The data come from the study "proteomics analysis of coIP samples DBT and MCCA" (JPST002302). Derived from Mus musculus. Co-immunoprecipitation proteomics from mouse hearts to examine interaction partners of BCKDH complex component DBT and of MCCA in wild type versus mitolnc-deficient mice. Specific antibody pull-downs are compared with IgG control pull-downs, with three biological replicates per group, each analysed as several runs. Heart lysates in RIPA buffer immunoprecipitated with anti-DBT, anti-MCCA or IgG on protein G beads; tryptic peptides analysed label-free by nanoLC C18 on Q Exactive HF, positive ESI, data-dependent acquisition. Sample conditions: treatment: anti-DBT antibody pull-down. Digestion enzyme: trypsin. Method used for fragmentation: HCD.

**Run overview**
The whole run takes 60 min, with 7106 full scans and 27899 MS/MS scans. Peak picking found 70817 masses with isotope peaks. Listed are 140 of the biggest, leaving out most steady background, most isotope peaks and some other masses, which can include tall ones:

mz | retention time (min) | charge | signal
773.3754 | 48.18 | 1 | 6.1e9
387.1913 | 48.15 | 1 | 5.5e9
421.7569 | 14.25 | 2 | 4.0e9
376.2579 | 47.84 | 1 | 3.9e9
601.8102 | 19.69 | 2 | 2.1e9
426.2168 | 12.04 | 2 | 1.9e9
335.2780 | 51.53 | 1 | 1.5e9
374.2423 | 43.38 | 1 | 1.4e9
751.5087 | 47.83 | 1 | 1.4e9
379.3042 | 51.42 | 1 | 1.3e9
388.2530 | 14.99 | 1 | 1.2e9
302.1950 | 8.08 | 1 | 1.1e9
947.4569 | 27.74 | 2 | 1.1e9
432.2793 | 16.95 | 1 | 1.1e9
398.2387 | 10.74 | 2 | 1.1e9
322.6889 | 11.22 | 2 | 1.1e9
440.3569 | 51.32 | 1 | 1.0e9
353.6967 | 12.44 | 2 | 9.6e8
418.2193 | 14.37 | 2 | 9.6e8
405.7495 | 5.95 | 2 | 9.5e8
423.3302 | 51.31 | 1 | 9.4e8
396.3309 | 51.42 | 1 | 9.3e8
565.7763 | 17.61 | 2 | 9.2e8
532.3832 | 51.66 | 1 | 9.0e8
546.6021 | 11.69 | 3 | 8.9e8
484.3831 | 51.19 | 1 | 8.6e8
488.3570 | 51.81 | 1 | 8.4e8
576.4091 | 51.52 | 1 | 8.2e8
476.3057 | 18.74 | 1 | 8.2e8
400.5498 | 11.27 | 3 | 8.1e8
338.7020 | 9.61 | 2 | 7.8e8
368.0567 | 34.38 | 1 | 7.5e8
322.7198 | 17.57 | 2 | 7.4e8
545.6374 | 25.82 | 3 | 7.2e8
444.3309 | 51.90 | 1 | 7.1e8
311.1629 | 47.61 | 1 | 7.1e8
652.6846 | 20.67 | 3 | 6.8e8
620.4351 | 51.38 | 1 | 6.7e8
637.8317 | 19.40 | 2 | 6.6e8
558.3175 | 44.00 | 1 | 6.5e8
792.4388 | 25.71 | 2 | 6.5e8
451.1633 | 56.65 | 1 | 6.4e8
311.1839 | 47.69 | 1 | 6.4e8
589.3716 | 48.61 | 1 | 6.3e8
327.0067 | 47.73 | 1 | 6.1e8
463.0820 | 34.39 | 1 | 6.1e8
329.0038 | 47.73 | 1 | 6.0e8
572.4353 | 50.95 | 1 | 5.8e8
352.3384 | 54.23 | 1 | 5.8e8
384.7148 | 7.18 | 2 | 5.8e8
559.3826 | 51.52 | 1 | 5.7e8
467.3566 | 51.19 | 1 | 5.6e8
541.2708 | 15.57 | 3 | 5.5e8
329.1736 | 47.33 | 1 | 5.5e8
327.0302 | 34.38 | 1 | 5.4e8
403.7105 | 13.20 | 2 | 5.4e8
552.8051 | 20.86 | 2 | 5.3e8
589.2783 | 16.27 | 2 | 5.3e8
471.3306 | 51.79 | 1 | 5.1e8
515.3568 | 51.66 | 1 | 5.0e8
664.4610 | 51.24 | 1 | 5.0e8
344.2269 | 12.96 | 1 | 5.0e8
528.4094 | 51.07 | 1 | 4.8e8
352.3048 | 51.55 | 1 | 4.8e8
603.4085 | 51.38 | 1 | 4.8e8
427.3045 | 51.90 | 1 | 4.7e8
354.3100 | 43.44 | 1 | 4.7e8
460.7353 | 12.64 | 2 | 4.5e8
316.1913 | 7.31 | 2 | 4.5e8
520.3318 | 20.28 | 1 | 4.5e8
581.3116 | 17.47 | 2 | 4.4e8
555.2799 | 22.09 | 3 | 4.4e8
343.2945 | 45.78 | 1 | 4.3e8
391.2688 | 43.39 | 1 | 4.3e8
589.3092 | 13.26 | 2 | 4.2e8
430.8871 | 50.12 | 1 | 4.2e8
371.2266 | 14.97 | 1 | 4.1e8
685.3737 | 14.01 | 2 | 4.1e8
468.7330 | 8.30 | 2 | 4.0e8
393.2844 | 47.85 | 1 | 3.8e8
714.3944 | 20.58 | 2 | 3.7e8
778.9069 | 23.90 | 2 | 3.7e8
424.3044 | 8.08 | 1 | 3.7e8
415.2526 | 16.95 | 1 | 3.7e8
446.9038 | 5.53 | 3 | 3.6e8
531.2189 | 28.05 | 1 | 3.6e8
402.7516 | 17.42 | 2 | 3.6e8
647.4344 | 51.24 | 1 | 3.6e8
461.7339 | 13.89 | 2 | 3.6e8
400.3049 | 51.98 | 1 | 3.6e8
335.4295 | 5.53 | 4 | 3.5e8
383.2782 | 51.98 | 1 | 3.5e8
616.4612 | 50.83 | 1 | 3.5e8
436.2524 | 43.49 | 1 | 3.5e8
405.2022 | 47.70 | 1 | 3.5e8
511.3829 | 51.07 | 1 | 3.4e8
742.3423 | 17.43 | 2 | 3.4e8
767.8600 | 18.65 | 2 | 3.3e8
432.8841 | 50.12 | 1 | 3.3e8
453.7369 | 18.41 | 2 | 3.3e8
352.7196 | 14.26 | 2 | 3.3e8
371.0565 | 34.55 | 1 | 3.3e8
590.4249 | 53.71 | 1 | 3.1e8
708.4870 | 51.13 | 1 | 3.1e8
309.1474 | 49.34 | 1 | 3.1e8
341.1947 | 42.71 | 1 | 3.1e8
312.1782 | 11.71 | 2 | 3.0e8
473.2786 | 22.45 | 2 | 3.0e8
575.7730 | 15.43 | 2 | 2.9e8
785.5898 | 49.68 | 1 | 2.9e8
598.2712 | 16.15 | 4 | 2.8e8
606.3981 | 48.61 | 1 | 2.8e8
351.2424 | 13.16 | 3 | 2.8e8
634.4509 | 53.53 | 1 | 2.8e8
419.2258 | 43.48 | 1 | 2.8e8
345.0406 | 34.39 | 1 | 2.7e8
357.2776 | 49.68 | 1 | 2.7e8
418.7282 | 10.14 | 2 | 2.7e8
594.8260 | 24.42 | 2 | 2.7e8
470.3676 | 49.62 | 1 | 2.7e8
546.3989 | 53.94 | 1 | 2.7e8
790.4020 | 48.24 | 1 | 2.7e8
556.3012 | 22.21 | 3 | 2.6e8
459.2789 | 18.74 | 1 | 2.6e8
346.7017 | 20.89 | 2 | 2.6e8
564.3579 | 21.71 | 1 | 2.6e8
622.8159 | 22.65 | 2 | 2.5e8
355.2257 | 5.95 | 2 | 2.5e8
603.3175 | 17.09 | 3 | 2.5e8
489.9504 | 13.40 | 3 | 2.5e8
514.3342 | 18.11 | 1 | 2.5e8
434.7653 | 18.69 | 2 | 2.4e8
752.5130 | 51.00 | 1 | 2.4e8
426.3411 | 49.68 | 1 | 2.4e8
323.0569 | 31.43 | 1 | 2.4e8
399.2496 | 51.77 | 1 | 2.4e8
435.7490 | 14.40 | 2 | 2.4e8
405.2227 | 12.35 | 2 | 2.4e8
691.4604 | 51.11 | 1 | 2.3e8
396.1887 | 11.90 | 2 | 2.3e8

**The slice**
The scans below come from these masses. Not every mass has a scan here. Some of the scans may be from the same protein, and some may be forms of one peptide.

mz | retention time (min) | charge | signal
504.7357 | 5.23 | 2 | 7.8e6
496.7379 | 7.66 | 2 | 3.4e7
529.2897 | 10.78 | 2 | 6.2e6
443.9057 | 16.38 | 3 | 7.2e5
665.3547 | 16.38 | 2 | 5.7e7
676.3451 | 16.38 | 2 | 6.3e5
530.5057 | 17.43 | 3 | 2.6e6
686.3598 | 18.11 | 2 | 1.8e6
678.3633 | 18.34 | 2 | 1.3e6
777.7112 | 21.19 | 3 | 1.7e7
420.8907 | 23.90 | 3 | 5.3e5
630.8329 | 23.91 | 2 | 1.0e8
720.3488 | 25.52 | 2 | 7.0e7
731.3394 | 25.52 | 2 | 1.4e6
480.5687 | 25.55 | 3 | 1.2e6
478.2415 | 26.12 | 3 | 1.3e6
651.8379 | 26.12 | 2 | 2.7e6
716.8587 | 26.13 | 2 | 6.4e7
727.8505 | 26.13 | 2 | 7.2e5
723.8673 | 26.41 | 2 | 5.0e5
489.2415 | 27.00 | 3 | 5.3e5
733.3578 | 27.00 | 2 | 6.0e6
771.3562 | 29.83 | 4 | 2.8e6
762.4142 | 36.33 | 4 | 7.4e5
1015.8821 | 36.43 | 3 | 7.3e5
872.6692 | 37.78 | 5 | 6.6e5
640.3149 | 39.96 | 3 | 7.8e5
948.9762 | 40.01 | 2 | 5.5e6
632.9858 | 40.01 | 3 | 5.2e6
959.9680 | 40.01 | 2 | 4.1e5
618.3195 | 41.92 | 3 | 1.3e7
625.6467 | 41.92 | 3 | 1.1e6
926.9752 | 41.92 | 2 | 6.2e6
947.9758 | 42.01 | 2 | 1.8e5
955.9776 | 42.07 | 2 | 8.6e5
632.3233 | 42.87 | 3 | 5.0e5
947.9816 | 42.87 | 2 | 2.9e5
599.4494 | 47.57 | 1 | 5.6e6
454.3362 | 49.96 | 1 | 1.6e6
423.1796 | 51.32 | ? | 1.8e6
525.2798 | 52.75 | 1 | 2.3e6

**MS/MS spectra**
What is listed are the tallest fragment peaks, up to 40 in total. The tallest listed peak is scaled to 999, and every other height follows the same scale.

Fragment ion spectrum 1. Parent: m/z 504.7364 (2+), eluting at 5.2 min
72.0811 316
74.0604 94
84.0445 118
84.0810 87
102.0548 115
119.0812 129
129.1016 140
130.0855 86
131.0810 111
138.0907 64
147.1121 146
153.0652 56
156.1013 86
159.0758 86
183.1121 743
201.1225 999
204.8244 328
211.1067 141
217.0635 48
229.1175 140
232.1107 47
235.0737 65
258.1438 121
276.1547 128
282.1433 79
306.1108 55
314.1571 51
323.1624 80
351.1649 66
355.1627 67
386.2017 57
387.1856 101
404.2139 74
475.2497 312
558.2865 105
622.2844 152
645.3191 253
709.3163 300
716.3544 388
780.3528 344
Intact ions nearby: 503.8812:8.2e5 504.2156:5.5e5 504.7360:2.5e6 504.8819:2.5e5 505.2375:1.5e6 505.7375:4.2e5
Assignment: EVASM(+15.99)AQEK
Confidence in the match: high
Source protein: 2-oxoisovalerate dehydrogenase subunit beta, mitochondrial (Bckdhb, Q6P3A8)
Peak identities: 72.0811 = Imm-V, 84.0445 = Imm-E-H2O, 84.0810 = Imm-K-NH3, 102.0548 = a1+, 129.1016 = y1-H2O+, 130.0855 = y1-NH3+, 131.0810 = int(AS-CO), 147.1121 = y1+, 159.0758 = int(AS), 201.1225 = a2+, 211.1067 = b2-H2O+, 217.0635 = int(SM(+15.99)-H2O), 229.1175 = b2+, 235.0737 = int(SM(+15.99)), 258.1438 = y2-H2O+, 276.1547 = y2+, 282.1433 = b3-H2O+, 306.1108 = int(ASM(+15.99)), 323.1624 = y6-CH4SO++, 355.1627 = y6++, 386.2017 = y3-H2O+, 387.1856 = b4+, 404.2139 = y3+, 475.2497 = y4+, 558.2865 = y5-CH4SO+, 622.2844 = y5+, 645.3191 = y6-CH4SO+, 709.3163 = y6+, 716.3544 = y7-CH4SO+, 780.3528 = y7+

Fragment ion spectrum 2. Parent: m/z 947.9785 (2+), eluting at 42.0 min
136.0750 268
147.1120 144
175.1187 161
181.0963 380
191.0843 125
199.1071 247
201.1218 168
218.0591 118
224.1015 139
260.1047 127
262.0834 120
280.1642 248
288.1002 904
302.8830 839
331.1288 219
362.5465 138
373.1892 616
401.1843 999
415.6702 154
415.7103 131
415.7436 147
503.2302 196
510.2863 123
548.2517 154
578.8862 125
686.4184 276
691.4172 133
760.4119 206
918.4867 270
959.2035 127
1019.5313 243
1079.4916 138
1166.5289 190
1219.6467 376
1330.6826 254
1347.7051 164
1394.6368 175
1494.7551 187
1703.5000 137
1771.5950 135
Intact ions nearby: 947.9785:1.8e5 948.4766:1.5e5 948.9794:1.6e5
Assignment: (+42.01)-MNLFQSITSALDNSLAK
Confidence in the match: fairly high
Source protein: 2-oxoisovalerate dehydrogenase subunit beta, mitochondrial (Bckdhb, Q6P3A8)
Peak identities: 147.1120 = y1+, 201.1218 = y2-NH3+, 260.1047 = a2+, 288.1002 = b2+, 373.1892 = a3+, 401.1843 = b3+, 548.2517 = b4+, 760.4119 = y7+, 918.4867 = y9+, 1019.5313 = y10+, 1219.6467 = y12+, 1330.6826 = y13-NH3+, 1347.7051 = y13+

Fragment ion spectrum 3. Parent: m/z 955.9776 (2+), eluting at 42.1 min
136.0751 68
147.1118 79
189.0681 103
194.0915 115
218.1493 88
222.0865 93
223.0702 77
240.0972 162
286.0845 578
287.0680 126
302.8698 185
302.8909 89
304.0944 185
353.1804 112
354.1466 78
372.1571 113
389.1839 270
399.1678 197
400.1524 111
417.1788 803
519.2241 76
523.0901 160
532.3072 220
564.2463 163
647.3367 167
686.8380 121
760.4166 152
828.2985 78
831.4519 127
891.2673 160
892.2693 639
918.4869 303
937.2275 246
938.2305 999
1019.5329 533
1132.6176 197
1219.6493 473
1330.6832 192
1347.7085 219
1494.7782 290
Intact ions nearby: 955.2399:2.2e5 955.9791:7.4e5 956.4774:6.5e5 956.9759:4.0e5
Compared with scan 2, this peptide measures about 16.00 Da heavier. The peaks in common include that scan's y1+, y7+, y9+, y10+, y12+ and y13+. Shifted by that mass: that scan's b2+ to 304.0944, b3+ to 417.1788, b4+ to 564.2463.
Assignment: (+42.01)-M(+15.99)NLFQSITSALDNSLAK
Confidence in the match: medium
Source protein: 2-oxoisovalerate dehydrogenase subunit beta, mitochondrial (Bckdhb, Q6P3A8), if the peptide is right
Peak identities: 147.1118 = y1+, 218.1493 = y2+, 240.0972 = b2-CH4SO+, 286.0845 = b2-H2O+, 287.0680 = b2-NH3+, 304.0944 = b2+, 353.1804 = b3-CH4SO+, 389.1839 = a3+, 399.1678 = b3-H2O+, 400.1524 = b3-NH3+, 417.1788 = b3+, 532.3072 = y5+, 564.2463 = b4+, 647.3367 = y6+, 760.4166 = y7+, 831.4519 = y8+, 918.4869 = y9+, 1019.5329 = y10+, 1132.6176 = y11+, 1219.6493 = y12+, 1330.6832 = y13-NH3+, 1347.7085 = y13+, 1494.7782 = y14+

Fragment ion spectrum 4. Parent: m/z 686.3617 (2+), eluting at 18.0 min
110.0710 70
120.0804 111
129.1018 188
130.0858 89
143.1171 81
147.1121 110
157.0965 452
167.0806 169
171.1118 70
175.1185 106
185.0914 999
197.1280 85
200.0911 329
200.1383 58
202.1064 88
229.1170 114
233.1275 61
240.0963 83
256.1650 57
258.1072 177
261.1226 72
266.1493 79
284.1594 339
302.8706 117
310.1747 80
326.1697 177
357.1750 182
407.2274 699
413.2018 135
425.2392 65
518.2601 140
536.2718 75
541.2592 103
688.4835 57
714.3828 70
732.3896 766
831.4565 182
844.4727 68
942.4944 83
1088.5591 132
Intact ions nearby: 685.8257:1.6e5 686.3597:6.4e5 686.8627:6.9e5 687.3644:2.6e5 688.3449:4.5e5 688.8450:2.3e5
Assignment: (+42.01)-AAVEQVPVEPYK
Confidence in the match: fairly high
Source protein: 2-oxoisovalerate dehydrogenase subunit beta, mitochondrial (Bckdhb, Q6P3A8)
Peak identities: 129.1018 = y1-H2O+, 130.0858 = y1-NH3+, 143.1171 = int(AV-CO), 147.1121 = y1+, 157.0965 = a2+, 167.0806 = b2-H2O+, 171.1118 = int(AV), 185.0914 = b2+, 197.1280 = int(VP), 229.1170 = int(VE), 233.1275 = int(PY-CO), 240.0963 = int(EQ-H2O), 256.1650 = a3+, 258.1072 = int(EQ), 261.1226 = int(PY), 266.1493 = b3-H2O+, 284.1594 = b3+, 310.1747 = y2+, 326.1697 = int(PVE), 357.1750 = int(VEQ), 407.2274 = y3+, 413.2018 = b4+, 425.2392 = int(VPVE), 518.2601 = y4-H2O+, 536.2718 = y4+, 541.2592 = b5+, 714.3828 = y6-H2O+, 732.3896 = y6+, 831.4565 = y7+, 942.4944 = y8-NH3+, 1088.5591 = y9+

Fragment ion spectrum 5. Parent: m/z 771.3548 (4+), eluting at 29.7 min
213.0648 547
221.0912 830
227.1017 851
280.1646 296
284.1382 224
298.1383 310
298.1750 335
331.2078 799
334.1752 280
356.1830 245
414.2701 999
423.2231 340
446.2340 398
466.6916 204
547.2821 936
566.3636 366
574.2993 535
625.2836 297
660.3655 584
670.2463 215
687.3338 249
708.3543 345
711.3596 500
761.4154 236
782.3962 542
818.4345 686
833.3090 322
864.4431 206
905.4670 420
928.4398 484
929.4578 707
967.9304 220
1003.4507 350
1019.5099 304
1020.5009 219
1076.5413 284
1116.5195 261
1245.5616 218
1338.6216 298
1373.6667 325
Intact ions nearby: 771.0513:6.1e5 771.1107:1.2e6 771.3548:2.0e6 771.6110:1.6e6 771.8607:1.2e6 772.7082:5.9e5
Assignment: APWGC(+57.02)VGHGALYHSQSPEAFFAHC(+57.02)PGIK isolated at M+1
Confidence in the match: fairly high
Source protein: 2-oxoisovalerate dehydrogenase subunit beta, mitochondrial (Bckdhb, Q6P3A8)
Peak identities: 298.1383 = int(PEA), 356.1830 = y6++, 414.2701 = y4+, 574.2993 = y5+, 687.3338 = y12++, 711.3596 = y6+, 782.3962 = y7+, 929.4578 = y8+, 967.9304 = b18++, 1003.4507 = b19++, 1076.5413 = y9+, 1245.5616 = b23-H2O++, 1373.6667 = y12+

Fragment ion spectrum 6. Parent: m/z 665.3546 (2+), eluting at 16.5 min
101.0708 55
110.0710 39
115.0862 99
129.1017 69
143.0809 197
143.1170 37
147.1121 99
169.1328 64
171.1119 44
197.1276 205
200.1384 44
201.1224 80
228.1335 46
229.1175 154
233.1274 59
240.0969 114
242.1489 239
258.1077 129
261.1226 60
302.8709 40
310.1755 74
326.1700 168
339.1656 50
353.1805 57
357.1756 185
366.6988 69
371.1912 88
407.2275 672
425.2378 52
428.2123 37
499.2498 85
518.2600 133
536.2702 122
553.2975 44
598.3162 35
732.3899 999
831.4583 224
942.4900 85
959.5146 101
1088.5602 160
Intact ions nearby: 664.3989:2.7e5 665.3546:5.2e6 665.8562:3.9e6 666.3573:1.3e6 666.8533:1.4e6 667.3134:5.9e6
Against scan 4, this peptide measures about 42.01 Da lighter. The peaks in common include scan 4's y1+, y2+, y3+, y4+, y6+, y7+ and y9+. Moved by the same mass: scan 4's b2+ to 143.0809, b3+ to 242.1489, b4+ to 371.1912, b5+ to 499.2498.
Assignment: AAVEQVPVEPYK
Confidence in the match: high
Source protein: 2-oxoisovalerate dehydrogenase subunit beta, mitochondrial (Bckdhb, Q6P3A8)
Peak identities: 101.0708 = Imm-Q, 115.0862 = a2+, 129.1017 = y1-H2O+, 143.0809 = b2+, 143.1170 = int(AV-CO), 147.1121 = y1+, 169.1328 = int(VP-CO), 171.1119 = int(AV), 197.1276 = int(VP), 200.1384 = int(QV-CO), 201.1224 = int(VE-CO), 228.1335 = int(QV), 229.1175 = int(VE), 233.1274 = int(PY-CO), 240.0969 = int(EQ-H2O), 242.1489 = b3+, 258.1077 = int(EQ), 261.1226 = int(PY), 310.1755 = y2+, 326.1700 = int(PVE), 339.1656 = int(VEQ-H2O), 353.1805 = b4-H2O+, 357.1756 = int(VEQ), 366.6988 = y6++, 371.1912 = b4+, 407.2275 = y3+, 425.2378 = int(VPVE), 428.2123 = int(AVEQ), 499.2498 = b5+, 518.2600 = y4-H2O+, 536.2702 = y4+, 598.3162 = b6+, 732.3899 = y6+, 831.4583 = y7+, 942.4900 = y8-NH3+, 959.5146 = y8+, 1088.5602 = y9+

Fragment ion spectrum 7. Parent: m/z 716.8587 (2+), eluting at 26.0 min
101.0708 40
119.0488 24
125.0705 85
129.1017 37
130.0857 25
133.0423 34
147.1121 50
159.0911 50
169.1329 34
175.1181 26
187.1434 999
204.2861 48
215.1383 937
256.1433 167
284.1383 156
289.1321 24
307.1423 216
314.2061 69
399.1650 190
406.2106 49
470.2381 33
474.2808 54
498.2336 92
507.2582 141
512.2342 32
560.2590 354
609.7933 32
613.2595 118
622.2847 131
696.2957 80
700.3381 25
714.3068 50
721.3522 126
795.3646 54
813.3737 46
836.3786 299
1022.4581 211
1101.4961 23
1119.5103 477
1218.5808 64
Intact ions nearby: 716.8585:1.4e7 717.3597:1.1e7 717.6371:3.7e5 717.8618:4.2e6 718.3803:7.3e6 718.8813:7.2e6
Assignment: TIVPWDVDTVC(+57.02)K
Confidence in the match: high
Source protein: 2-oxoisovalerate dehydrogenase subunit beta, mitochondrial (Bckdhb, Q6P3A8)
Peak identities: 129.1017 = y1-H2O+, 130.0857 = y1-NH3+, 133.0423 = Imm-C(cam), 147.1121 = y1+, 159.0911 = Imm-W, 187.1434 = a2+, 215.1383 = b2+, 256.1433 = int(PW-CO), 284.1383 = int(PW), 289.1321 = y2-H2O+, 307.1423 = y2+, 314.2061 = b3+, 399.1650 = int(PWD), 406.2106 = y3+, 498.2336 = int(VPWD), 507.2582 = y4+, 560.2590 = y9++, 609.7933 = y10++, 613.2595 = int(PWDVD), 622.2847 = y5+, 714.3068 = int(PWDVDT), 721.3522 = y6+, 836.3786 = y7+, 1022.4581 = y8+, 1101.4961 = y9-H2O+, 1119.5103 = y9+, 1218.5808 = y10+

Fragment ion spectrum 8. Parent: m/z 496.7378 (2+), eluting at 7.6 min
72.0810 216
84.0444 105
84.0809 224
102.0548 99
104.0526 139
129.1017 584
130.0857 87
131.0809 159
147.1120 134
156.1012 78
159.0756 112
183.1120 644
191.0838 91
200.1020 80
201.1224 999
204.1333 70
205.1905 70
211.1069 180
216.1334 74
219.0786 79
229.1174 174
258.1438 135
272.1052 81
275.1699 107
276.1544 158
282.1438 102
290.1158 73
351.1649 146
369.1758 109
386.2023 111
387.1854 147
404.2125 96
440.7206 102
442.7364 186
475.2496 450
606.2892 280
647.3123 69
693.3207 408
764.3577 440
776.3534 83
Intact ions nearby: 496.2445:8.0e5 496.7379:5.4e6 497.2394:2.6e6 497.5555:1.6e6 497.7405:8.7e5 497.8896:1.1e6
Relative to scan 1, the neutral mass is about 16.00 Da lighter. Shared peaks include that scan's b2+, b4+, y1+, y2+, y3+ and y4+. Shifted by that mass: that scan's y5+ to 606.2892, y6+ to 693.3207, y7+ to 764.3577.
Assignment: EVASMAQEK
Confidence in the match: high
Source protein: 2-oxoisovalerate dehydrogenase subunit beta, mitochondrial (Bckdhb, Q6P3A8)
Peak identities: 72.0810 = Imm-V, 84.0444 = Imm-E-H2O, 84.0809 = Imm-K-NH3, 102.0548 = a1+, 104.0526 = Imm-M, 129.1017 = y1-H2O+, 130.0857 = y1-NH3+, 131.0809 = int(AS-CO), 147.1120 = y1+, 159.0756 = int(AS), 191.0838 = int(SM-CO), 200.1020 = int(AQ), 201.1224 = a2+, 211.1069 = b2-H2O+, 219.0786 = int(SM), 229.1174 = b2+, 258.1438 = y2-H2O+, 272.1052 = int(ASM-H2O), 276.1544 = y2+, 282.1438 = b3-H2O+, 290.1158 = int(ASM), 369.1758 = b4-H2O+, 386.2023 = y3-H2O+, 387.1854 = b4+, 404.2125 = y3+, 475.2496 = y4+, 606.2892 = y5+, 693.3207 = y6+, 764.3577 = y7+

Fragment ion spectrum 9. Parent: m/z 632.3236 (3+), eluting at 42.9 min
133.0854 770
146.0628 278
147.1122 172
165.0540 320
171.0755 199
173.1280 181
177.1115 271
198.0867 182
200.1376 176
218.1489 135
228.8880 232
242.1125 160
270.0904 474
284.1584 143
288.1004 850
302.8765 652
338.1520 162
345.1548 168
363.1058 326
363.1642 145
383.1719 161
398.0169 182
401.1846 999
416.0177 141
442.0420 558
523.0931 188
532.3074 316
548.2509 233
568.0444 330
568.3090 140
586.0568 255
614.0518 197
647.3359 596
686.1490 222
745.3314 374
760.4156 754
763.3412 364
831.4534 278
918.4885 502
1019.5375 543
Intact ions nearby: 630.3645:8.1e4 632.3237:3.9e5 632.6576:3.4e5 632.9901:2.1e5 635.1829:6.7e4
Same neutral mass as scan 2, at another charge. A modification may sit on another residue here, which would move the fragments between the two sites. Recurring here: scan 2's b2+, b3+, b4+, y1+, y7+, y9+ and y10+.
Assignment: (+26.02)-M(+15.99)NLFQSITSALDNSLAK
Confidence in the match: fairly high
Source protein: 2-oxoisovalerate dehydrogenase subunit beta, mitochondrial (Bckdhb, Q6P3A8)
Peak identities: 146.0628 = a1+, 147.1122 = y1+, 200.1376 = y2-H2O+, 218.1489 = y2+, 270.0904 = b2-H2O+, 288.1004 = b2+, 345.1548 = int(FQS-H2O), 363.1642 = int(FQS), 383.1719 = b3-H2O+, 401.1846 = b3+, 532.3074 = y5+, 548.2509 = b4+, 647.3359 = y6+, 745.3314 = b6-H2O+, 760.4156 = y7+, 763.3412 = b6+, 831.4534 = y8+, 918.4885 = y9+, 1019.5375 = y10+

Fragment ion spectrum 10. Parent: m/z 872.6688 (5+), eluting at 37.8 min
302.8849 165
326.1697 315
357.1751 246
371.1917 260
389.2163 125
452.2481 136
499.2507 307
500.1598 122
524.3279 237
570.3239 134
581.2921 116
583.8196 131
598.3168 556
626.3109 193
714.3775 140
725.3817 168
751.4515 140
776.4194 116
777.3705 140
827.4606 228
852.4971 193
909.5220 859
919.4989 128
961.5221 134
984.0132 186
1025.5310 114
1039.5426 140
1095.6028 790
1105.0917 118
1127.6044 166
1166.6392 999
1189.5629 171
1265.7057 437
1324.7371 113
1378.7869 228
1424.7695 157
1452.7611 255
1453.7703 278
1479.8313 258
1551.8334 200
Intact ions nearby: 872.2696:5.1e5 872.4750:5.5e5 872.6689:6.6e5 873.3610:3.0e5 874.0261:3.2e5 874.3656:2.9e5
Assignment: AAVEQVPVEPYKIPLSQAEVIQEGSDVTLVAWGTQVHVIR isolated at M+3
Confidence in the match: low
Next best: AAVEQVPVEPYKIPLSQAEVIQ(+0.98)EGSDVTLVAWGTQVHVIR isolated at M+2 (very low)
Source protein: 2-oxoisovalerate dehydrogenase subunit beta, mitochondrial (Bckdhb, Q6P3A8)
Peak identities under the best match: 326.1697 = int(PVE), 357.1751 = int(VEQ), 371.1917 = b4+, 389.2163 = int(PYK), 499.2507 = b5+, 524.3279 = y4+, 570.3239 = a6+, 581.2921 = b6-NH3+, 583.8196 = y10++, 598.3168 = b6+, 626.3109 = int(PLSQAE), 714.3775 = int(PVEPYK), 751.4515 = y6+, 776.4194 = b8-H2O+, 852.4971 = y7+, 909.5220 = y8+, 919.4989 = y17++, 984.0132 = y18++, 1025.5310 = b19++, 1039.5426 = y19-NH3++, 1095.6028 = y9+, 1166.6392 = y10+, 1265.7057 = y11+, 1378.7869 = y12+, 1424.7695 = b13+, 1479.8313 = y13+

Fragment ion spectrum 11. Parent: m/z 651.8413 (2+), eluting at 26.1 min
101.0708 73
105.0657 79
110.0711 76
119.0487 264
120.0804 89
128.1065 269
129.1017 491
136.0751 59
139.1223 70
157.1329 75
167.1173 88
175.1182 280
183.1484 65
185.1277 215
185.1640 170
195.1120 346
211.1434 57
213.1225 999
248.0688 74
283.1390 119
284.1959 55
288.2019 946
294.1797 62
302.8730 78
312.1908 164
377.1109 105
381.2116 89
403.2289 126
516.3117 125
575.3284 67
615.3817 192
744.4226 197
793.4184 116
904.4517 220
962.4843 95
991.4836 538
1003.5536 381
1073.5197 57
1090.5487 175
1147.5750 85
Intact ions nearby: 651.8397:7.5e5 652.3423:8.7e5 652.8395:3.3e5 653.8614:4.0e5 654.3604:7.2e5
Assignment: (+42.01)-LGVSC(+57.02)EVIDLR
Confidence in the match: fairly high
Source protein: 2-oxoisovalerate dehydrogenase subunit beta, mitochondrial (Bckdhb, Q6P3A8)
Peak identities: 128.1065 = a1+, 175.1182 = y1+, 185.1277 = a2+, 195.1120 = b2-H2O+, 213.1225 = b2+, 248.0688 = int(SC(+57.02)), 284.1959 = a3+, 288.2019 = y2+, 294.1797 = b3-H2O+, 312.1908 = b3+, 377.1109 = int(SC(+57.02)E), 381.2116 = b4-H2O+, 403.2289 = y3+, 516.3117 = y4+, 615.3817 = y5+, 744.4226 = y6+, 904.4517 = y7+, 991.4836 = y8+, 1073.5197 = y9-NH3+, 1090.5487 = y9+, 1147.5750 = y10+

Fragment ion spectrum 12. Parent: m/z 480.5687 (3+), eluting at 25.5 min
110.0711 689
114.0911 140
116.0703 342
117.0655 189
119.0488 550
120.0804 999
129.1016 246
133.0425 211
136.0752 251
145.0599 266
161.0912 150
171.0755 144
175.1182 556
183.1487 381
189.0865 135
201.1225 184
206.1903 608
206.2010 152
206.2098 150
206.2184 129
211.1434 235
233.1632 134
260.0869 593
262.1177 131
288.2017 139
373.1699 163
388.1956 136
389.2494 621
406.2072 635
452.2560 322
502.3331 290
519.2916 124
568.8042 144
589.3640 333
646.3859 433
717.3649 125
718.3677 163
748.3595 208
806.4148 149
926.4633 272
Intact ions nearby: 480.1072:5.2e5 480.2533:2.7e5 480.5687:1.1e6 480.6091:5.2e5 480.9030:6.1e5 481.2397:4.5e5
Assignment: SGDLFNC(+57.02)GSLTIR
Confidence in the match: high
Source protein: 2-oxoisovalerate dehydrogenase subunit beta, mitochondrial (Bckdhb, Q6P3A8)
Peak identities: 117.0655 = a2+, 120.0804 = Imm-F, 133.0425 = Imm-C(cam), 145.0599 = b2+, 175.1182 = y1+, 201.1225 = int(SL), 260.0869 = b3+, 262.1177 = int(FN), 288.2017 = y2+, 373.1699 = b4+, 389.2494 = y3+, 502.3331 = y4+, 589.3640 = y5+, 646.3859 = y6+, 806.4148 = y7+

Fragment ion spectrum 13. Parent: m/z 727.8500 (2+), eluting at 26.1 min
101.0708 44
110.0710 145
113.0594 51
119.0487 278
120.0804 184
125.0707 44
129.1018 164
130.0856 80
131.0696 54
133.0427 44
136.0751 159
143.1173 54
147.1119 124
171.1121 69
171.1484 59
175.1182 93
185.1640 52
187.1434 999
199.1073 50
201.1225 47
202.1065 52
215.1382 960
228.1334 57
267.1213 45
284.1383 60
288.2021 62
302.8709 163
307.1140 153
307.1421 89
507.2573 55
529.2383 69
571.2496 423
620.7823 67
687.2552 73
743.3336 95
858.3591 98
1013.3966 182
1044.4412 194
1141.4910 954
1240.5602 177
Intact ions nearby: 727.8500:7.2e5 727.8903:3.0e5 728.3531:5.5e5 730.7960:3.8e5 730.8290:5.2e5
Compared with scan 7, the neutral mass is about 21.98 Da heavier. The peaks in common include that scan's b2+, y1+, y2+ and y4+. Moved by the same mass, divided by the ion's charge: scan 7's y6+ to 743.3336, y7+ to 858.3591, y8+ to 1044.4412, y9+ to 1141.4910, y9++ to 571.2496.
Assignment: TIVPWDVDTVC(+57.02)K with a sodium ion in place of a proton (+21.982 Da); the site is not settled
Confidence in the match: fairly high
Source protein: 2-oxoisovalerate dehydrogenase subunit beta, mitochondrial (Bckdhb, Q6P3A8)
Peak identities: 129.1018 = y1-H2O+, 130.0856 = y1-NH3+, 133.0427 = Imm-C(cam), 147.1119 = y1+, 187.1434 = a2+, 201.1225 = int(TV), 215.1382 = b2+, 284.1383 = int(PW), 307.1421 = y2+, 507.2573 = y4+, 571.2496 = y9++, 620.7823 = y10++, 743.3336 = y6+, 858.3591 = y7+, 1044.4412 = y8+, 1141.4910 = y9+, 1240.5602 = y10+

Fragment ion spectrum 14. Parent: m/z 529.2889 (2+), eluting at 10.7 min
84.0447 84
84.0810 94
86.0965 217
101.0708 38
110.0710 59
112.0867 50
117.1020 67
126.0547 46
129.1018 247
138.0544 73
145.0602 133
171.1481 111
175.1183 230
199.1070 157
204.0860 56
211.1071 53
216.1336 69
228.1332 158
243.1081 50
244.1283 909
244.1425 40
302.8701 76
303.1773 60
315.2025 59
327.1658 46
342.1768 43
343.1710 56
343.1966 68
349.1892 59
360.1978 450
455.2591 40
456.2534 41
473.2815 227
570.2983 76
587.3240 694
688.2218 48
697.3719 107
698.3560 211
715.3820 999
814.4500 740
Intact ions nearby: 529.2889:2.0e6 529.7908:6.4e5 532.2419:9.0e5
Assignment: SGVVQNIGQR
Confidence in the match: high
Source protein: Small ribosomal subunit protein uS5m (Mrps5, Q99N87)
Peak identities: 84.0447 = Imm-Q-NH3, 86.0965 = Imm-L/I, 101.0708 = Imm-Q, 112.0867 = Imm-R-NH3, 145.0602 = b2+, 175.1183 = y1+, 216.1336 = a3+, 228.1332 = int(VQ), 243.1081 = int(QN), 244.1283 = b3+, 303.1773 = y2+, 315.2025 = a4+, 342.1768 = int(VQN), 343.1710 = y3-NH3+, 343.1966 = b4+, 360.1978 = y3+, 455.2591 = int(VQNI), 456.2534 = y4-NH3+, 473.2815 = y4+, 570.2983 = y5-NH3+, 587.3240 = y5+, 698.3560 = y6-NH3+, 715.3820 = y6+, 814.4500 = y7+

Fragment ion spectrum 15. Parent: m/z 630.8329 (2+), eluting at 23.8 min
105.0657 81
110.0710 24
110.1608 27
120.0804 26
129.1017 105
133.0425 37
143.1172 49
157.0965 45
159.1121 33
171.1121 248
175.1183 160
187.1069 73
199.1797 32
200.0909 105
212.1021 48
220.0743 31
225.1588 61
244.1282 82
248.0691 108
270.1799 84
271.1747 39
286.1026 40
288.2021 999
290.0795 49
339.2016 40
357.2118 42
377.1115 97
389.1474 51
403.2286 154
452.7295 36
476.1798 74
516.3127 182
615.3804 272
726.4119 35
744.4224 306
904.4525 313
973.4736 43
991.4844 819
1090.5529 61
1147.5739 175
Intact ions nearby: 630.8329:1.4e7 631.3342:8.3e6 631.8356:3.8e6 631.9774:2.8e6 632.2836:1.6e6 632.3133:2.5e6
Compared with scan 11, the neutral mass is about 42.02 Da lighter. The peaks in common include that scan's y3+, y4+, y5+, y6+, y7+, y8+, y9+ and y10+. Shifted by that mass: scan 11's b2+ to 171.1121, b3+ to 270.1799.
Assignment: LGVSC(+57.02)EVIDLR
Confidence in the match: high
Source protein: 2-oxoisovalerate dehydrogenase subunit beta, mitochondrial (Bckdhb, Q6P3A8)
Peak identities: 129.1017 = int(GV-CO), 133.0425 = Imm-C(cam), 143.1172 = a2+, 157.0965 = int(GV), 159.1121 = int(VS-CO), 171.1121 = b2+, 175.1183 = y1+, 187.1069 = int(VS), 220.0743 = int(SC(+57.02)-CO), 244.1282 = int(GVS), 248.0691 = int(SC(+57.02)), 270.1799 = b3+, 271.1747 = y2-NH3+, 288.2021 = y2+, 290.0795 = int(C(+57.02)E), 339.2016 = b4-H2O+, 357.2118 = b4+, 377.1115 = int(SC(+57.02)E), 389.1474 = int(C(+57.02)EV), 403.2286 = y3+, 452.7295 = y7++, 476.1798 = int(VSC(+57.02)E), 516.3127 = y4+, 615.3804 = y5+, 726.4119 = y6-H2O+, 744.4224 = y6+, 904.4525 = y7+, 991.4844 = y8+, 1090.5529 = y9+, 1147.5739 = y10+

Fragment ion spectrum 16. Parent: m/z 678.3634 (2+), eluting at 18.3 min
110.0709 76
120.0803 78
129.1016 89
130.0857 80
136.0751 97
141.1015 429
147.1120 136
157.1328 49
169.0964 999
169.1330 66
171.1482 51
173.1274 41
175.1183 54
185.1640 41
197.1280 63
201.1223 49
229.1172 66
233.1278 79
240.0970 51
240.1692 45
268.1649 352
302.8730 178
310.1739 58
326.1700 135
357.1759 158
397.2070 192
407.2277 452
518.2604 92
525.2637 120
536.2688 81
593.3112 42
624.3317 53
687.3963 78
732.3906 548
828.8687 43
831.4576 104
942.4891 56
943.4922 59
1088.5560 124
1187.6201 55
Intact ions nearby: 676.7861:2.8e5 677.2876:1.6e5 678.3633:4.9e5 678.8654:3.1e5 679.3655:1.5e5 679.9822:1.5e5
Against scan 6, this peptide measures about 26.02 Da heavier. Recurring here: scan 6's y1+, y2+, y3+, y4+, y6+, y7+ and y9+. Moved by the same mass: scan 6's b2+ to 169.0964, b3+ to 268.1649, b4+ to 397.2070, b5+ to 525.2637, b6+ to 624.3317.
Assignment: (+26.02)-AAVEQVPVEPYK
Confidence in the match: fairly high
Source protein: 2-oxoisovalerate dehydrogenase subunit beta, mitochondrial (Bckdhb, Q6P3A8)
Peak identities: 129.1016 = y1-H2O+, 130.0857 = y1-NH3+, 136.0751 = Imm-Y, 141.1015 = a2+, 147.1120 = y1+, 169.0964 = b2+, 169.1330 = int(VP-CO), 197.1280 = int(VP), 201.1223 = int(VE-CO), 229.1172 = int(VE), 240.1692 = a3+, 268.1649 = b3+, 310.1739 = y2+, 326.1700 = int(PVE), 357.1759 = int(VEQ), 397.2070 = b4+, 407.2277 = y3+, 518.2604 = y4-H2O+, 525.2637 = b5+, 536.2688 = y4+, 624.3317 = b6+, 732.3906 = y6+, 831.4576 = y7+, 942.4891 = y8-NH3+, 943.4922 = y8-NH3+ iso1, 1088.5560 = y9+, 1187.6201 = y10+

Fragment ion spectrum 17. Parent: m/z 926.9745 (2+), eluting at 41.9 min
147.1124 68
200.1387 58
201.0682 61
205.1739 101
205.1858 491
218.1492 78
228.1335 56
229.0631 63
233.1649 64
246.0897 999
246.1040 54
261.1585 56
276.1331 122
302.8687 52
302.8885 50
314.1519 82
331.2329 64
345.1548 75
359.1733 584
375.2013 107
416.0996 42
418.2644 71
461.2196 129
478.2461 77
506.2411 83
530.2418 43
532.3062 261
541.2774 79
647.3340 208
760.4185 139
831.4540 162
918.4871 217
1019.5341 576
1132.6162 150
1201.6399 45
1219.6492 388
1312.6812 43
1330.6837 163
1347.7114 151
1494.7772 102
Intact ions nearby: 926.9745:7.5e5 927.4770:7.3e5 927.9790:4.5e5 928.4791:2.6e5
Compared with scan 2, this peptide measures about 42.01 Da lighter. The peaks in common include that scan's y1+, y7+, y9+, y10+, y12+ and y13+. Moved by the same mass: that scan's b2+ to 246.0897, b3+ to 359.1733, b4+ to 506.2411.
Assignment: MNLFQSITSALDNSLAK
Confidence in the match: high
Source protein: 2-oxoisovalerate dehydrogenase subunit beta, mitochondrial (Bckdhb, Q6P3A8)
Peak identities: 147.1124 = y1+, 200.1387 = y2-H2O+, 218.1492 = y2+, 228.1335 = int(NL), 229.0631 = b2-NH3+, 233.1649 = int(LF-CO), 246.0897 = b2+, 261.1585 = int(LF), 276.1331 = int(FQ), 331.2329 = y3+, 359.1733 = b3+, 375.2013 = int(NLF), 418.2644 = y4+, 478.2461 = a4+, 506.2411 = b4+, 532.3062 = y5+, 647.3340 = y6+, 760.4185 = y7+, 831.4540 = y8+, 918.4871 = y9+, 1019.5341 = y10+, 1132.6162 = y11+, 1201.6399 = y12-H2O+, 1219.6492 = y12+, 1330.6837 = y13-NH3+, 1347.7114 = y13+, 1494.7772 = y14+

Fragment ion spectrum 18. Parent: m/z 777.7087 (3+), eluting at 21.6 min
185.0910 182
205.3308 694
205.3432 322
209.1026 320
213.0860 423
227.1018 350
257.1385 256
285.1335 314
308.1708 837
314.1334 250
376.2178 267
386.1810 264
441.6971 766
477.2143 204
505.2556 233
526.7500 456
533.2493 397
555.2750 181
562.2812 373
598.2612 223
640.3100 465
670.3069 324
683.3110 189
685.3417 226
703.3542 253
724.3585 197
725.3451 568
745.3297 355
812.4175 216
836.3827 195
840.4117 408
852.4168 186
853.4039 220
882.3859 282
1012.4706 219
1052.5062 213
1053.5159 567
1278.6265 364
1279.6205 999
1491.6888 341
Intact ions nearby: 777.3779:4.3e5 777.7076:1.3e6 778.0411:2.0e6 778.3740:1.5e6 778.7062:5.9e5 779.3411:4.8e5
Assignment: VAHFTFHPDPESLQYGQ(+0.98)TQK
Confidence in the match: fairly high
Next best: VAHFTFHPDPESLQYGQTQ(+0.98)K (very low)
Source protein: 2-oxoisovalerate dehydrogenase subunit beta, mitochondrial (Bckdhb, Q6P3A8)
Peak identities under the best match: 185.0910 = int(PD-CO), 209.1026 = int(AH), 213.0860 = int(PD), 227.1018 = int(PE), 257.1385 = int(HF-CO), 285.1335 = int(HF), 308.1708 = b3+, 314.1334 = int(PES), 376.2178 = y3+, 386.1810 = int(HFT), 505.2556 = y4+, 526.7500 = b9++, 533.2493 = int(HFTF), 555.2750 = int(PESLQ), 562.2812 = y5+, 640.3100 = y11++, 683.3110 = b12++, 685.3417 = b6-H2O+, 703.3542 = b6+, 725.3451 = y6+, 812.4175 = a7+, 836.3827 = y7-NH3+, 840.4117 = b7+, 853.4039 = y7+, 1012.4706 = y17++, 1053.5159 = y9+, 1279.6205 = y11+, 1491.6888 = y13+

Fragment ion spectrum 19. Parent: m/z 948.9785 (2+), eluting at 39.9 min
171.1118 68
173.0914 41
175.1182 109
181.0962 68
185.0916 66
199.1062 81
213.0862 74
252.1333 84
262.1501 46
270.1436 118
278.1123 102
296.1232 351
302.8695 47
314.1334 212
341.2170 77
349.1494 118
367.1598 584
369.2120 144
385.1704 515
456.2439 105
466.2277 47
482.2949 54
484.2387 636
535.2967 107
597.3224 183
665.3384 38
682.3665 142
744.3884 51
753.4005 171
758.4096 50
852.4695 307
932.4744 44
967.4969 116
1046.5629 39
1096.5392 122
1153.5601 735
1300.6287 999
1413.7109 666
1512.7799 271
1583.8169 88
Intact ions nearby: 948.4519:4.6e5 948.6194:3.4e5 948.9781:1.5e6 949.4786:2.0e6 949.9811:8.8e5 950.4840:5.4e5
Assignment: DPTAVIFGEDVAFGGVFR
Confidence in the match: high
Source protein: 2-oxoisovalerate dehydrogenase subunit beta, mitochondrial (Bckdhb, Q6P3A8)
Peak identities: 171.1118 = int(AV), 173.0914 = int(TA), 175.1182 = y1+, 181.0962 = int(PT-H2O), 185.0916 = a2+, 199.1062 = int(PT), 213.0862 = b2+, 252.1333 = int(PTA-H2O), 270.1436 = int(PTA), 296.1232 = b3-H2O+, 314.1334 = b3+, 367.1598 = b4-H2O+, 369.2120 = int(PTAV), 385.1704 = b4+, 456.2439 = a5+, 466.2277 = b5-H2O+, 482.2949 = int(PTAVI), 484.2387 = b5+, 535.2967 = y5+, 597.3224 = b6+, 665.3384 = y6-NH3+, 682.3665 = y6+, 744.3884 = b7+, 753.4005 = y7+, 852.4695 = y8+, 967.4969 = y9+, 1096.5392 = y10+, 1153.5601 = y11+, 1300.6287 = y12+, 1413.7109 = y13+, 1512.7799 = y14+, 1583.8169 = y15+

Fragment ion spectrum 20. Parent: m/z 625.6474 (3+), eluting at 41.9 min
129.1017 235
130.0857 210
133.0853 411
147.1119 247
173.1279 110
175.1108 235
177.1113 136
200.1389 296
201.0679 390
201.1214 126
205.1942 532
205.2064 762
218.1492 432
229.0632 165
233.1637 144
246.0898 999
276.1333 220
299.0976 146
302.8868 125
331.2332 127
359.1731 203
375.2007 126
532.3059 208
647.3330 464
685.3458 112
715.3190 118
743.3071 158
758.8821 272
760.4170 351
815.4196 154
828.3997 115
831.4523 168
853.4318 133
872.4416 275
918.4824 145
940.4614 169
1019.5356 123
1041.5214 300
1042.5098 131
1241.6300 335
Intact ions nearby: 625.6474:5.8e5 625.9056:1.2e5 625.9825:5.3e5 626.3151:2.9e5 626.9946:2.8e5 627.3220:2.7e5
Assignment: no reliable match

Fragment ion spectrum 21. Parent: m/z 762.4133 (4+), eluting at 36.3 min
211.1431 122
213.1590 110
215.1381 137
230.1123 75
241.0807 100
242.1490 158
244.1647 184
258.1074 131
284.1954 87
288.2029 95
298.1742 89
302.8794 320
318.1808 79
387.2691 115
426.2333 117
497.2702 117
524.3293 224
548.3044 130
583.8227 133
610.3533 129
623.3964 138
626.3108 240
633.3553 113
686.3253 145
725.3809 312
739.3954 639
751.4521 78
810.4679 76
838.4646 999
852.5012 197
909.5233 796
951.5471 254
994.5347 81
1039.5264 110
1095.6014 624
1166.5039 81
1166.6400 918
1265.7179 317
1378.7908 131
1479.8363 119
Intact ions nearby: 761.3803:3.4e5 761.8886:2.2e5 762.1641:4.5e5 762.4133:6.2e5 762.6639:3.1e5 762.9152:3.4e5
Assignment: IPLSQAEVIQEGSDVTLVAWGTQVHVIR isolated at M+1
Confidence in the match: high
Source protein: 2-oxoisovalerate dehydrogenase subunit beta, mitochondrial (Bckdhb, Q6P3A8)
Peak identities: 211.1431 = b2+, 213.1590 = int(VI), 215.1381 = int(TL), 230.1123 = int(TQ), 242.1490 = int(IQ), 258.1074 = int(QE), 284.1954 = int(LVA), 288.2029 = y2+, 298.1742 = int(PLS), 387.2691 = y3+, 426.2333 = int(PLSQ), 497.2702 = int(PLSQA), 524.3293 = y4+, 548.3044 = y9++, 583.8227 = y10++, 610.3533 = b6+, 623.3964 = y5+, 626.3108 = int(PLSQAE), 633.3553 = y11++, 739.3954 = b7+, 751.4521 = y6+, 810.4679 = a8+, 838.4646 = b8+, 852.5012 = y7+, 909.5233 = y8+, 951.5471 = b9+, 1039.5264 = y19-NH3++, 1095.6014 = y9+, 1166.6400 = y10+, 1378.7908 = y12+, 1479.8363 = y13+

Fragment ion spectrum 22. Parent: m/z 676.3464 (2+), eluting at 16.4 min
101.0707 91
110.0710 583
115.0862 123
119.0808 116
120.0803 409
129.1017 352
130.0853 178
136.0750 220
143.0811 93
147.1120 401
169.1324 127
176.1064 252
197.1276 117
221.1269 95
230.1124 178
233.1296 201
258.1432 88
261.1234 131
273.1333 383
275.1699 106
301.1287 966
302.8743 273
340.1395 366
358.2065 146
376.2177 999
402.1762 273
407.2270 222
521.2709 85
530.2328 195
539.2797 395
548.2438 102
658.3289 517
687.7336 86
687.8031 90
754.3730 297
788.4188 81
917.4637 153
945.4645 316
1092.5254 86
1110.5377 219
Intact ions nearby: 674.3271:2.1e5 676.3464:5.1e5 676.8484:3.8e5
Assignment: AAVEQVPVEPYK, carrying a sodium ion in place of a proton (+21.982 Da) at an undetermined site
Confidence in the match: low
Source protein: 2-oxoisovalerate dehydrogenase subunit beta, mitochondrial (Bckdhb, Q6P3A8), if the peptide is right
Peak identities: 101.0707 = Imm-Q, 115.0862 = a2+, 129.1017 = y1-H2O+, 130.0853 = y1-NH3+, 136.0750 = Imm-Y, 143.0811 = b2+, 147.1120 = y1+, 407.2270 = y3+, 754.3730 = y6+, 917.4637 = a9+, 945.4645 = b9+, 1092.5254 = y9-H2O+, 1110.5377 = y9+

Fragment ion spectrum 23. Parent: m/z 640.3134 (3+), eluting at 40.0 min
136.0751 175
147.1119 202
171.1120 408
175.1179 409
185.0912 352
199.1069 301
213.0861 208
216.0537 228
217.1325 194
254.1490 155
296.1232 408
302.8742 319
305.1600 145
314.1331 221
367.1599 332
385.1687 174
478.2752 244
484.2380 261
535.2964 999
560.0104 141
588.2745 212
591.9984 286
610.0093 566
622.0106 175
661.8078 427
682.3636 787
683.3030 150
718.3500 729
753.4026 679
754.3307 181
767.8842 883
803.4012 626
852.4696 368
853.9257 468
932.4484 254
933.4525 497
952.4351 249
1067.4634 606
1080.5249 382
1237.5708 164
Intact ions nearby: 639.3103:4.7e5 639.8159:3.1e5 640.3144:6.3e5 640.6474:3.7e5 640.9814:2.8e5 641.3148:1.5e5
Against scan 19, the neutral mass is about 21.98 Da heavier. The peaks in common include that scan's b3+, b4+, b5+, y1+, y5+, y6+, y7+ and y8+.
Assignment: DPTAVIFGEDVAFGGVFR, carrying a sodium ion in place of a proton (+21.982 Da) at an undetermined site
Confidence in the match: fairly high
Source protein: 2-oxoisovalerate dehydrogenase subunit beta, mitochondrial (Bckdhb, Q6P3A8)
Peak identities: 171.1120 = int(AV), 175.1179 = y1+, 185.0912 = a2+, 199.1069 = int(PT), 213.0861 = b2+, 296.1232 = b3-H2O+, 305.1600 = y2-NH3+, 314.1331 = b3+, 367.1599 = b4-H2O+, 385.1687 = b4+, 478.2752 = y4+, 484.2380 = b5+, 535.2964 = y5+, 588.2745 = y11++, 661.8078 = y12++, 682.3636 = y6+, 718.3500 = y13++, 753.4026 = y7+, 767.8842 = y14++, 803.4012 = y15++, 852.4696 = y8+, 853.9257 = y16++, 1067.4634 = b10+, 1237.5708 = b12+

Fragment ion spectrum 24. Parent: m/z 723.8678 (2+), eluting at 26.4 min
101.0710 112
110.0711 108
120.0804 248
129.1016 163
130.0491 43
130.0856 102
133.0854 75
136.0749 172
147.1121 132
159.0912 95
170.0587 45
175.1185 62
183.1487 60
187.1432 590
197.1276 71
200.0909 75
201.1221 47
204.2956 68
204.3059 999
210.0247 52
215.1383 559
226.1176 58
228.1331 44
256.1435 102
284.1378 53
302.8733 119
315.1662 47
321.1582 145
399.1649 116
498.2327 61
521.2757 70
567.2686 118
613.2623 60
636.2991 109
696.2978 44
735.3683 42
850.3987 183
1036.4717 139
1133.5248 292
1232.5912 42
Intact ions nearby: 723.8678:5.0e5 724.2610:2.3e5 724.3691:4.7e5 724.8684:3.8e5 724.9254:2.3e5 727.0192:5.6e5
Against scan 7, the neutral mass is about 14.02 Da heavier. Shared peaks include that scan's b2+ and y1+. Moved by the same mass: that scan's y2+ to 321.1582, y4+ to 521.2757, y5+ to 636.2991, y6+ to 735.3683, y7+ to 850.3987.
Assignment: TIVPWDVDTVC(+71.04)K
Confidence in the match: fairly high
Source protein: 2-oxoisovalerate dehydrogenase subunit beta, mitochondrial (Bckdhb, Q6P3A8)
Peak identities: 129.1016 = y1-H2O+, 130.0856 = y1-NH3+, 147.1121 = y1+, 159.0912 = Imm-W, 187.1432 = a2+, 197.1276 = b2-H2O+, 201.1221 = int(TV), 215.1383 = b2+, 256.1435 = int(PW-CO), 284.1378 = int(PW), 321.1582 = y2+, 399.1649 = int(PWD), 498.2327 = int(VPWD), 521.2757 = y4+, 567.2686 = y9++, 613.2623 = int(PWDVD), 636.2991 = y5+, 735.3683 = y6+, 850.3987 = y7+, 1036.4717 = y8+, 1133.5248 = y9+, 1232.5912 = y10+

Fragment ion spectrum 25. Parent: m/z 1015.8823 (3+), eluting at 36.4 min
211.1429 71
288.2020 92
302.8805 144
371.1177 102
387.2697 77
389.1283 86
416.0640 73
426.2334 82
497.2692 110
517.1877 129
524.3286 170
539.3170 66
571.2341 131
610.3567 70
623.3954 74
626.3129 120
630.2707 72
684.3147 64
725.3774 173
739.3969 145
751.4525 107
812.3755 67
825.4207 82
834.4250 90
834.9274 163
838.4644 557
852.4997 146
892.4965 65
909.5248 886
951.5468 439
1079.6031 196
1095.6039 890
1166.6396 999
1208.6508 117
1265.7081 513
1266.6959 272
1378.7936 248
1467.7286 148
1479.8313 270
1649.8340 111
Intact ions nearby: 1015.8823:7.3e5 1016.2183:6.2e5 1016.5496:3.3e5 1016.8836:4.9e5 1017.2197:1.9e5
Assignment: IPLSQAEVIQEGSDVTLVAWGTQVHVIR
Confidence in the match: fairly high
Source protein: 2-oxoisovalerate dehydrogenase subunit beta, mitochondrial (Bckdhb, Q6P3A8)
Peak identities: 211.1429 = b2+, 288.2020 = y2+, 387.2697 = y3+, 389.1283 = int(EGSD), 426.2334 = int(PLSQ), 497.2692 = int(PLSQA), 524.3286 = y4+, 539.3170 = b5+, 610.3567 = b6+, 623.3954 = y5+, 626.3129 = int(PLSQAE), 739.3969 = b7+, 751.4525 = y6+, 838.4644 = b8+, 852.4997 = y7+, 892.4965 = y8-NH3+, 909.5248 = y8+, 951.5468 = b9+, 1079.6031 = b10+, 1095.6039 = y9+, 1166.6396 = y10+, 1208.6508 = b11+, 1265.7081 = y11+, 1378.7936 = y12+, 1467.7286 = b14+, 1479.8313 = y13+, 1649.8340 = b16-H2O+

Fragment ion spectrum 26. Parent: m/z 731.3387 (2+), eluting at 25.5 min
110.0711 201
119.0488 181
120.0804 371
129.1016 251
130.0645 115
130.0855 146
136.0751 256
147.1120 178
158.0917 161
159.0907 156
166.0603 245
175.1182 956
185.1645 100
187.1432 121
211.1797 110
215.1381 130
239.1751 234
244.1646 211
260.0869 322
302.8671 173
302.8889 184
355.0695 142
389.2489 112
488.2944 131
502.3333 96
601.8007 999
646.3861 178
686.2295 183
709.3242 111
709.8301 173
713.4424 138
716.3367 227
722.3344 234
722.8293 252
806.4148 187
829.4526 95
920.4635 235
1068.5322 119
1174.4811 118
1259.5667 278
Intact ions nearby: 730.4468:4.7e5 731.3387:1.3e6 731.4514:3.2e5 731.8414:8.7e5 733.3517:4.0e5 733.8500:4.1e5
Assignment: unknown

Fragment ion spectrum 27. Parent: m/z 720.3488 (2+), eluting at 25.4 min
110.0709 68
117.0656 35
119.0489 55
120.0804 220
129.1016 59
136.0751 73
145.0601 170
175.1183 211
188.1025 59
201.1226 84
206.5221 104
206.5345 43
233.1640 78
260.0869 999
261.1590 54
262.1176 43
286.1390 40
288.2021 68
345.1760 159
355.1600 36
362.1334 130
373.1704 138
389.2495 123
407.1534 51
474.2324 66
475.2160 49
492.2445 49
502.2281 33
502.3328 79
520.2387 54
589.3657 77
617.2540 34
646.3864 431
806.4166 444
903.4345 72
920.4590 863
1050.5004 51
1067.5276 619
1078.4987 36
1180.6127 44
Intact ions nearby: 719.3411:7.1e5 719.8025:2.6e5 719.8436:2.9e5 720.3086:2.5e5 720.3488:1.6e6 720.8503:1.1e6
The same neutral mass as scan 12, in a different charge state and at about the same time. Recurring here: scan 12's b4+, y1+, y2+, y3+, y4+, y5+, y6+ and y7+.
Assignment: SGDLFNC(+57.02)GSLTIR
Confidence in the match: high
Source protein: 2-oxoisovalerate dehydrogenase subunit beta, mitochondrial (Bckdhb, Q6P3A8)
Peak identities: 117.0656 = a2+, 120.0804 = Imm-F, 145.0601 = b2+, 175.1183 = y1+, 201.1226 = int(SL), 233.1640 = int(LF-CO), 260.0869 = b3+, 261.1590 = int(LF), 262.1176 = int(FN), 286.1390 = int(GDL), 288.2021 = y2+, 345.1760 = a4+, 355.1600 = b4-H2O+, 373.1704 = b4+, 389.2495 = y3+, 492.2445 = a5+, 502.2281 = b5-H2O+, 502.3328 = y4+, 520.2387 = b5+, 589.3657 = y5+, 617.2540 = b6-NH3+, 646.3864 = y6+, 806.4166 = y7+, 903.4345 = y8-NH3+, 920.4590 = y8+, 1050.5004 = y9-NH3+, 1067.5276 = y9+, 1180.6127 = y10+

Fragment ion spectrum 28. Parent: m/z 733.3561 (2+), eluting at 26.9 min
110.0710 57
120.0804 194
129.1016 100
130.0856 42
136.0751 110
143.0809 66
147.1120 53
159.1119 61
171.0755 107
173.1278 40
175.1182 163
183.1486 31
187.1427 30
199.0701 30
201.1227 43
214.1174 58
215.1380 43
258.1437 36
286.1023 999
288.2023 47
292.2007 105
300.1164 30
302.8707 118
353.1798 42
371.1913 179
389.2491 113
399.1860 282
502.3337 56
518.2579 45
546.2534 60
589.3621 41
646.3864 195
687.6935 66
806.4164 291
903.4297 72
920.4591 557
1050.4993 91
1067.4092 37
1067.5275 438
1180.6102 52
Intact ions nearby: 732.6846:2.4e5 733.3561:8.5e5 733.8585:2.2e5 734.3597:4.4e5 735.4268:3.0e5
Relative to scan 12, the neutral mass is about 26.01 Da heavier. The peaks in common include scan 12's y1+, y2+, y3+, y4+, y5+, y6+ and y7+. Shifted by that mass: scan 12's b2+ to 171.0755, b3+ to 286.1023, b4+ to 399.1860.
Assignment: (+26.02)-SGDLFNC(+57.02)GSLTIR
Confidence in the match: fairly high
Source protein: 2-oxoisovalerate dehydrogenase subunit beta, mitochondrial (Bckdhb, Q6P3A8)
Peak identities: 120.0804 = Imm-F, 143.0809 = a2+, 171.0755 = b2+, 173.1278 = int(SL-CO), 175.1182 = y1+, 187.1427 = int(LT-CO), 201.1227 = int(SL), 215.1380 = int(LT), 258.1437 = int(GSL), 286.1023 = b3+, 288.2023 = y2+, 371.1913 = a4+, 389.2491 = y3+, 399.1860 = b4+, 502.3337 = y4+, 518.2579 = a5+, 546.2534 = b5+, 589.3621 = y5+, 646.3864 = y6+, 806.4164 = y7+, 903.4297 = y8-NH3+, 920.4591 = y8+, 1050.4993 = y9-NH3+, 1067.5275 = y9+, 1180.6102 = y10+

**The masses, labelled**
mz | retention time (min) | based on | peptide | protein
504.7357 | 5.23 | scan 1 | EVASM(+15.99)AQEK | Bckdhb
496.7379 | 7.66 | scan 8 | EVASMAQEK | Bckdhb
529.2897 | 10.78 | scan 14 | SGVVQNIGQR | Mrps5
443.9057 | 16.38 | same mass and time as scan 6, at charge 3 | AAVEQVPVEPYK | Bckdhb
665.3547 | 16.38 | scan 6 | AAVEQVPVEPYK | Bckdhb
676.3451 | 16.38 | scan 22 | AAVEQVPVEPYK and a sodium ion in place of a proton (+21.982 Da), position not fixed by the fragments (only a guess) | Bckdhb, if the peptide is right
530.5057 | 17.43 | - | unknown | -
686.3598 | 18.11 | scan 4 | (+42.01)-AAVEQVPVEPYK | Bckdhb
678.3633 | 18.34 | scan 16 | (+26.02)-AAVEQVPVEPYK | Bckdhb
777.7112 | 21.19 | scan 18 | VAHFTFHPDPESLQYGQ(+0.98)TQK (site uncertain) | Bckdhb
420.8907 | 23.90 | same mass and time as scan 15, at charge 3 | LGVSC(+57.02)EVIDLR | Bckdhb
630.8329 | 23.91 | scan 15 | LGVSC(+57.02)EVIDLR | Bckdhb
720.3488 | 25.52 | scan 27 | SGDLFNC(+57.02)GSLTIR | Bckdhb
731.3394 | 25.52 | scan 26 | unknown | -
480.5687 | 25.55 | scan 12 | SGDLFNC(+57.02)GSLTIR | Bckdhb
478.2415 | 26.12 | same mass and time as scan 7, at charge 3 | TIVPWDVDTVC(+57.02)K | Bckdhb
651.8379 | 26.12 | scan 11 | (+42.01)-LGVSC(+57.02)EVIDLR | Bckdhb
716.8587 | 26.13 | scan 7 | TIVPWDVDTVC(+57.02)K | Bckdhb
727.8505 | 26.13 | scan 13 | TIVPWDVDTVC(+57.02)K with a sodium ion in place of a proton (+21.982 Da) (unlocalised) | Bckdhb
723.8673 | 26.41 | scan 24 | TIVPWDVDTVC(+71.04)K | Bckdhb
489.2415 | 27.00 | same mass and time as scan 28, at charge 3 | (+26.02)-SGDLFNC(+57.02)GSLTIR | Bckdhb
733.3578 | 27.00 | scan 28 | (+26.02)-SGDLFNC(+57.02)GSLTIR | Bckdhb
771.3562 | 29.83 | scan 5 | APWGC(+57.02)VGHGALYHSQSPEAFFAHC(+57.02)PGIK isolated at M+1 | Bckdhb
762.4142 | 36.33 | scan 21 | IPLSQAEVIQEGSDVTLVAWGTQVHVIR isolated at M+1 | Bckdhb
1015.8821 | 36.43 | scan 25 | IPLSQAEVIQEGSDVTLVAWGTQVHVIR | Bckdhb
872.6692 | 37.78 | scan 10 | AAVEQVPVEPYKIPLSQAEVIQEGSDVTLVAWGTQVHVIR isolated at M+3 (uncertain) | Bckdhb
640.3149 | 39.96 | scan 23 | DPTAVIFGEDVAFGGVFR + a sodium ion in place of a proton (+21.982 Da) (site open) | Bckdhb
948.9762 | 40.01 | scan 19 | DPTAVIFGEDVAFGGVFR | Bckdhb
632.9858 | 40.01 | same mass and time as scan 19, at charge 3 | DPTAVIFGEDVAFGGVFR | Bckdhb
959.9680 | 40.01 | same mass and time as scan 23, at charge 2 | DPTAVIFGEDVAFGGVFR + a sodium ion in place of a proton (+21.982 Da) (site open) | Bckdhb
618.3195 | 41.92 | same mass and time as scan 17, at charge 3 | MNLFQSITSALDNSLAK | Bckdhb
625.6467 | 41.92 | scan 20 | unknown | -
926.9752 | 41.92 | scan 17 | MNLFQSITSALDNSLAK | Bckdhb
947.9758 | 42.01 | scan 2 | (+42.01)-MNLFQSITSALDNSLAK | Bckdhb
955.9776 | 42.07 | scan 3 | (+42.01)-M(+15.99)NLFQSITSALDNSLAK (uncertain) | Bckdhb, if the peptide is right
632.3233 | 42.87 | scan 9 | (+26.02)-M(+15.99)NLFQSITSALDNSLAK | Bckdhb
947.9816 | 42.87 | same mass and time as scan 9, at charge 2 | (+26.02)-M(+15.99)NLFQSITSALDNSLAK | Bckdhb
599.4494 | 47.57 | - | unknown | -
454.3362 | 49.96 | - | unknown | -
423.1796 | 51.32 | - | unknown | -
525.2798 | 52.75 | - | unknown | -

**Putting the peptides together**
- Scans 1, 2, 4, 5, 6, 7, 8, 9, 10, 11, 12, 13, 15, 16, 17, 18, 19, 21, 23, 24, 25, 27 and 28: 11 peptides of 2-oxoisovalerate dehydrogenase subunit beta, mitochondrial (Bckdhb, Q6P3A8). These scans cover residues 49-103, 169-209 and 244-315 of its 390 residues. Scans 3 and 22 may belong here too.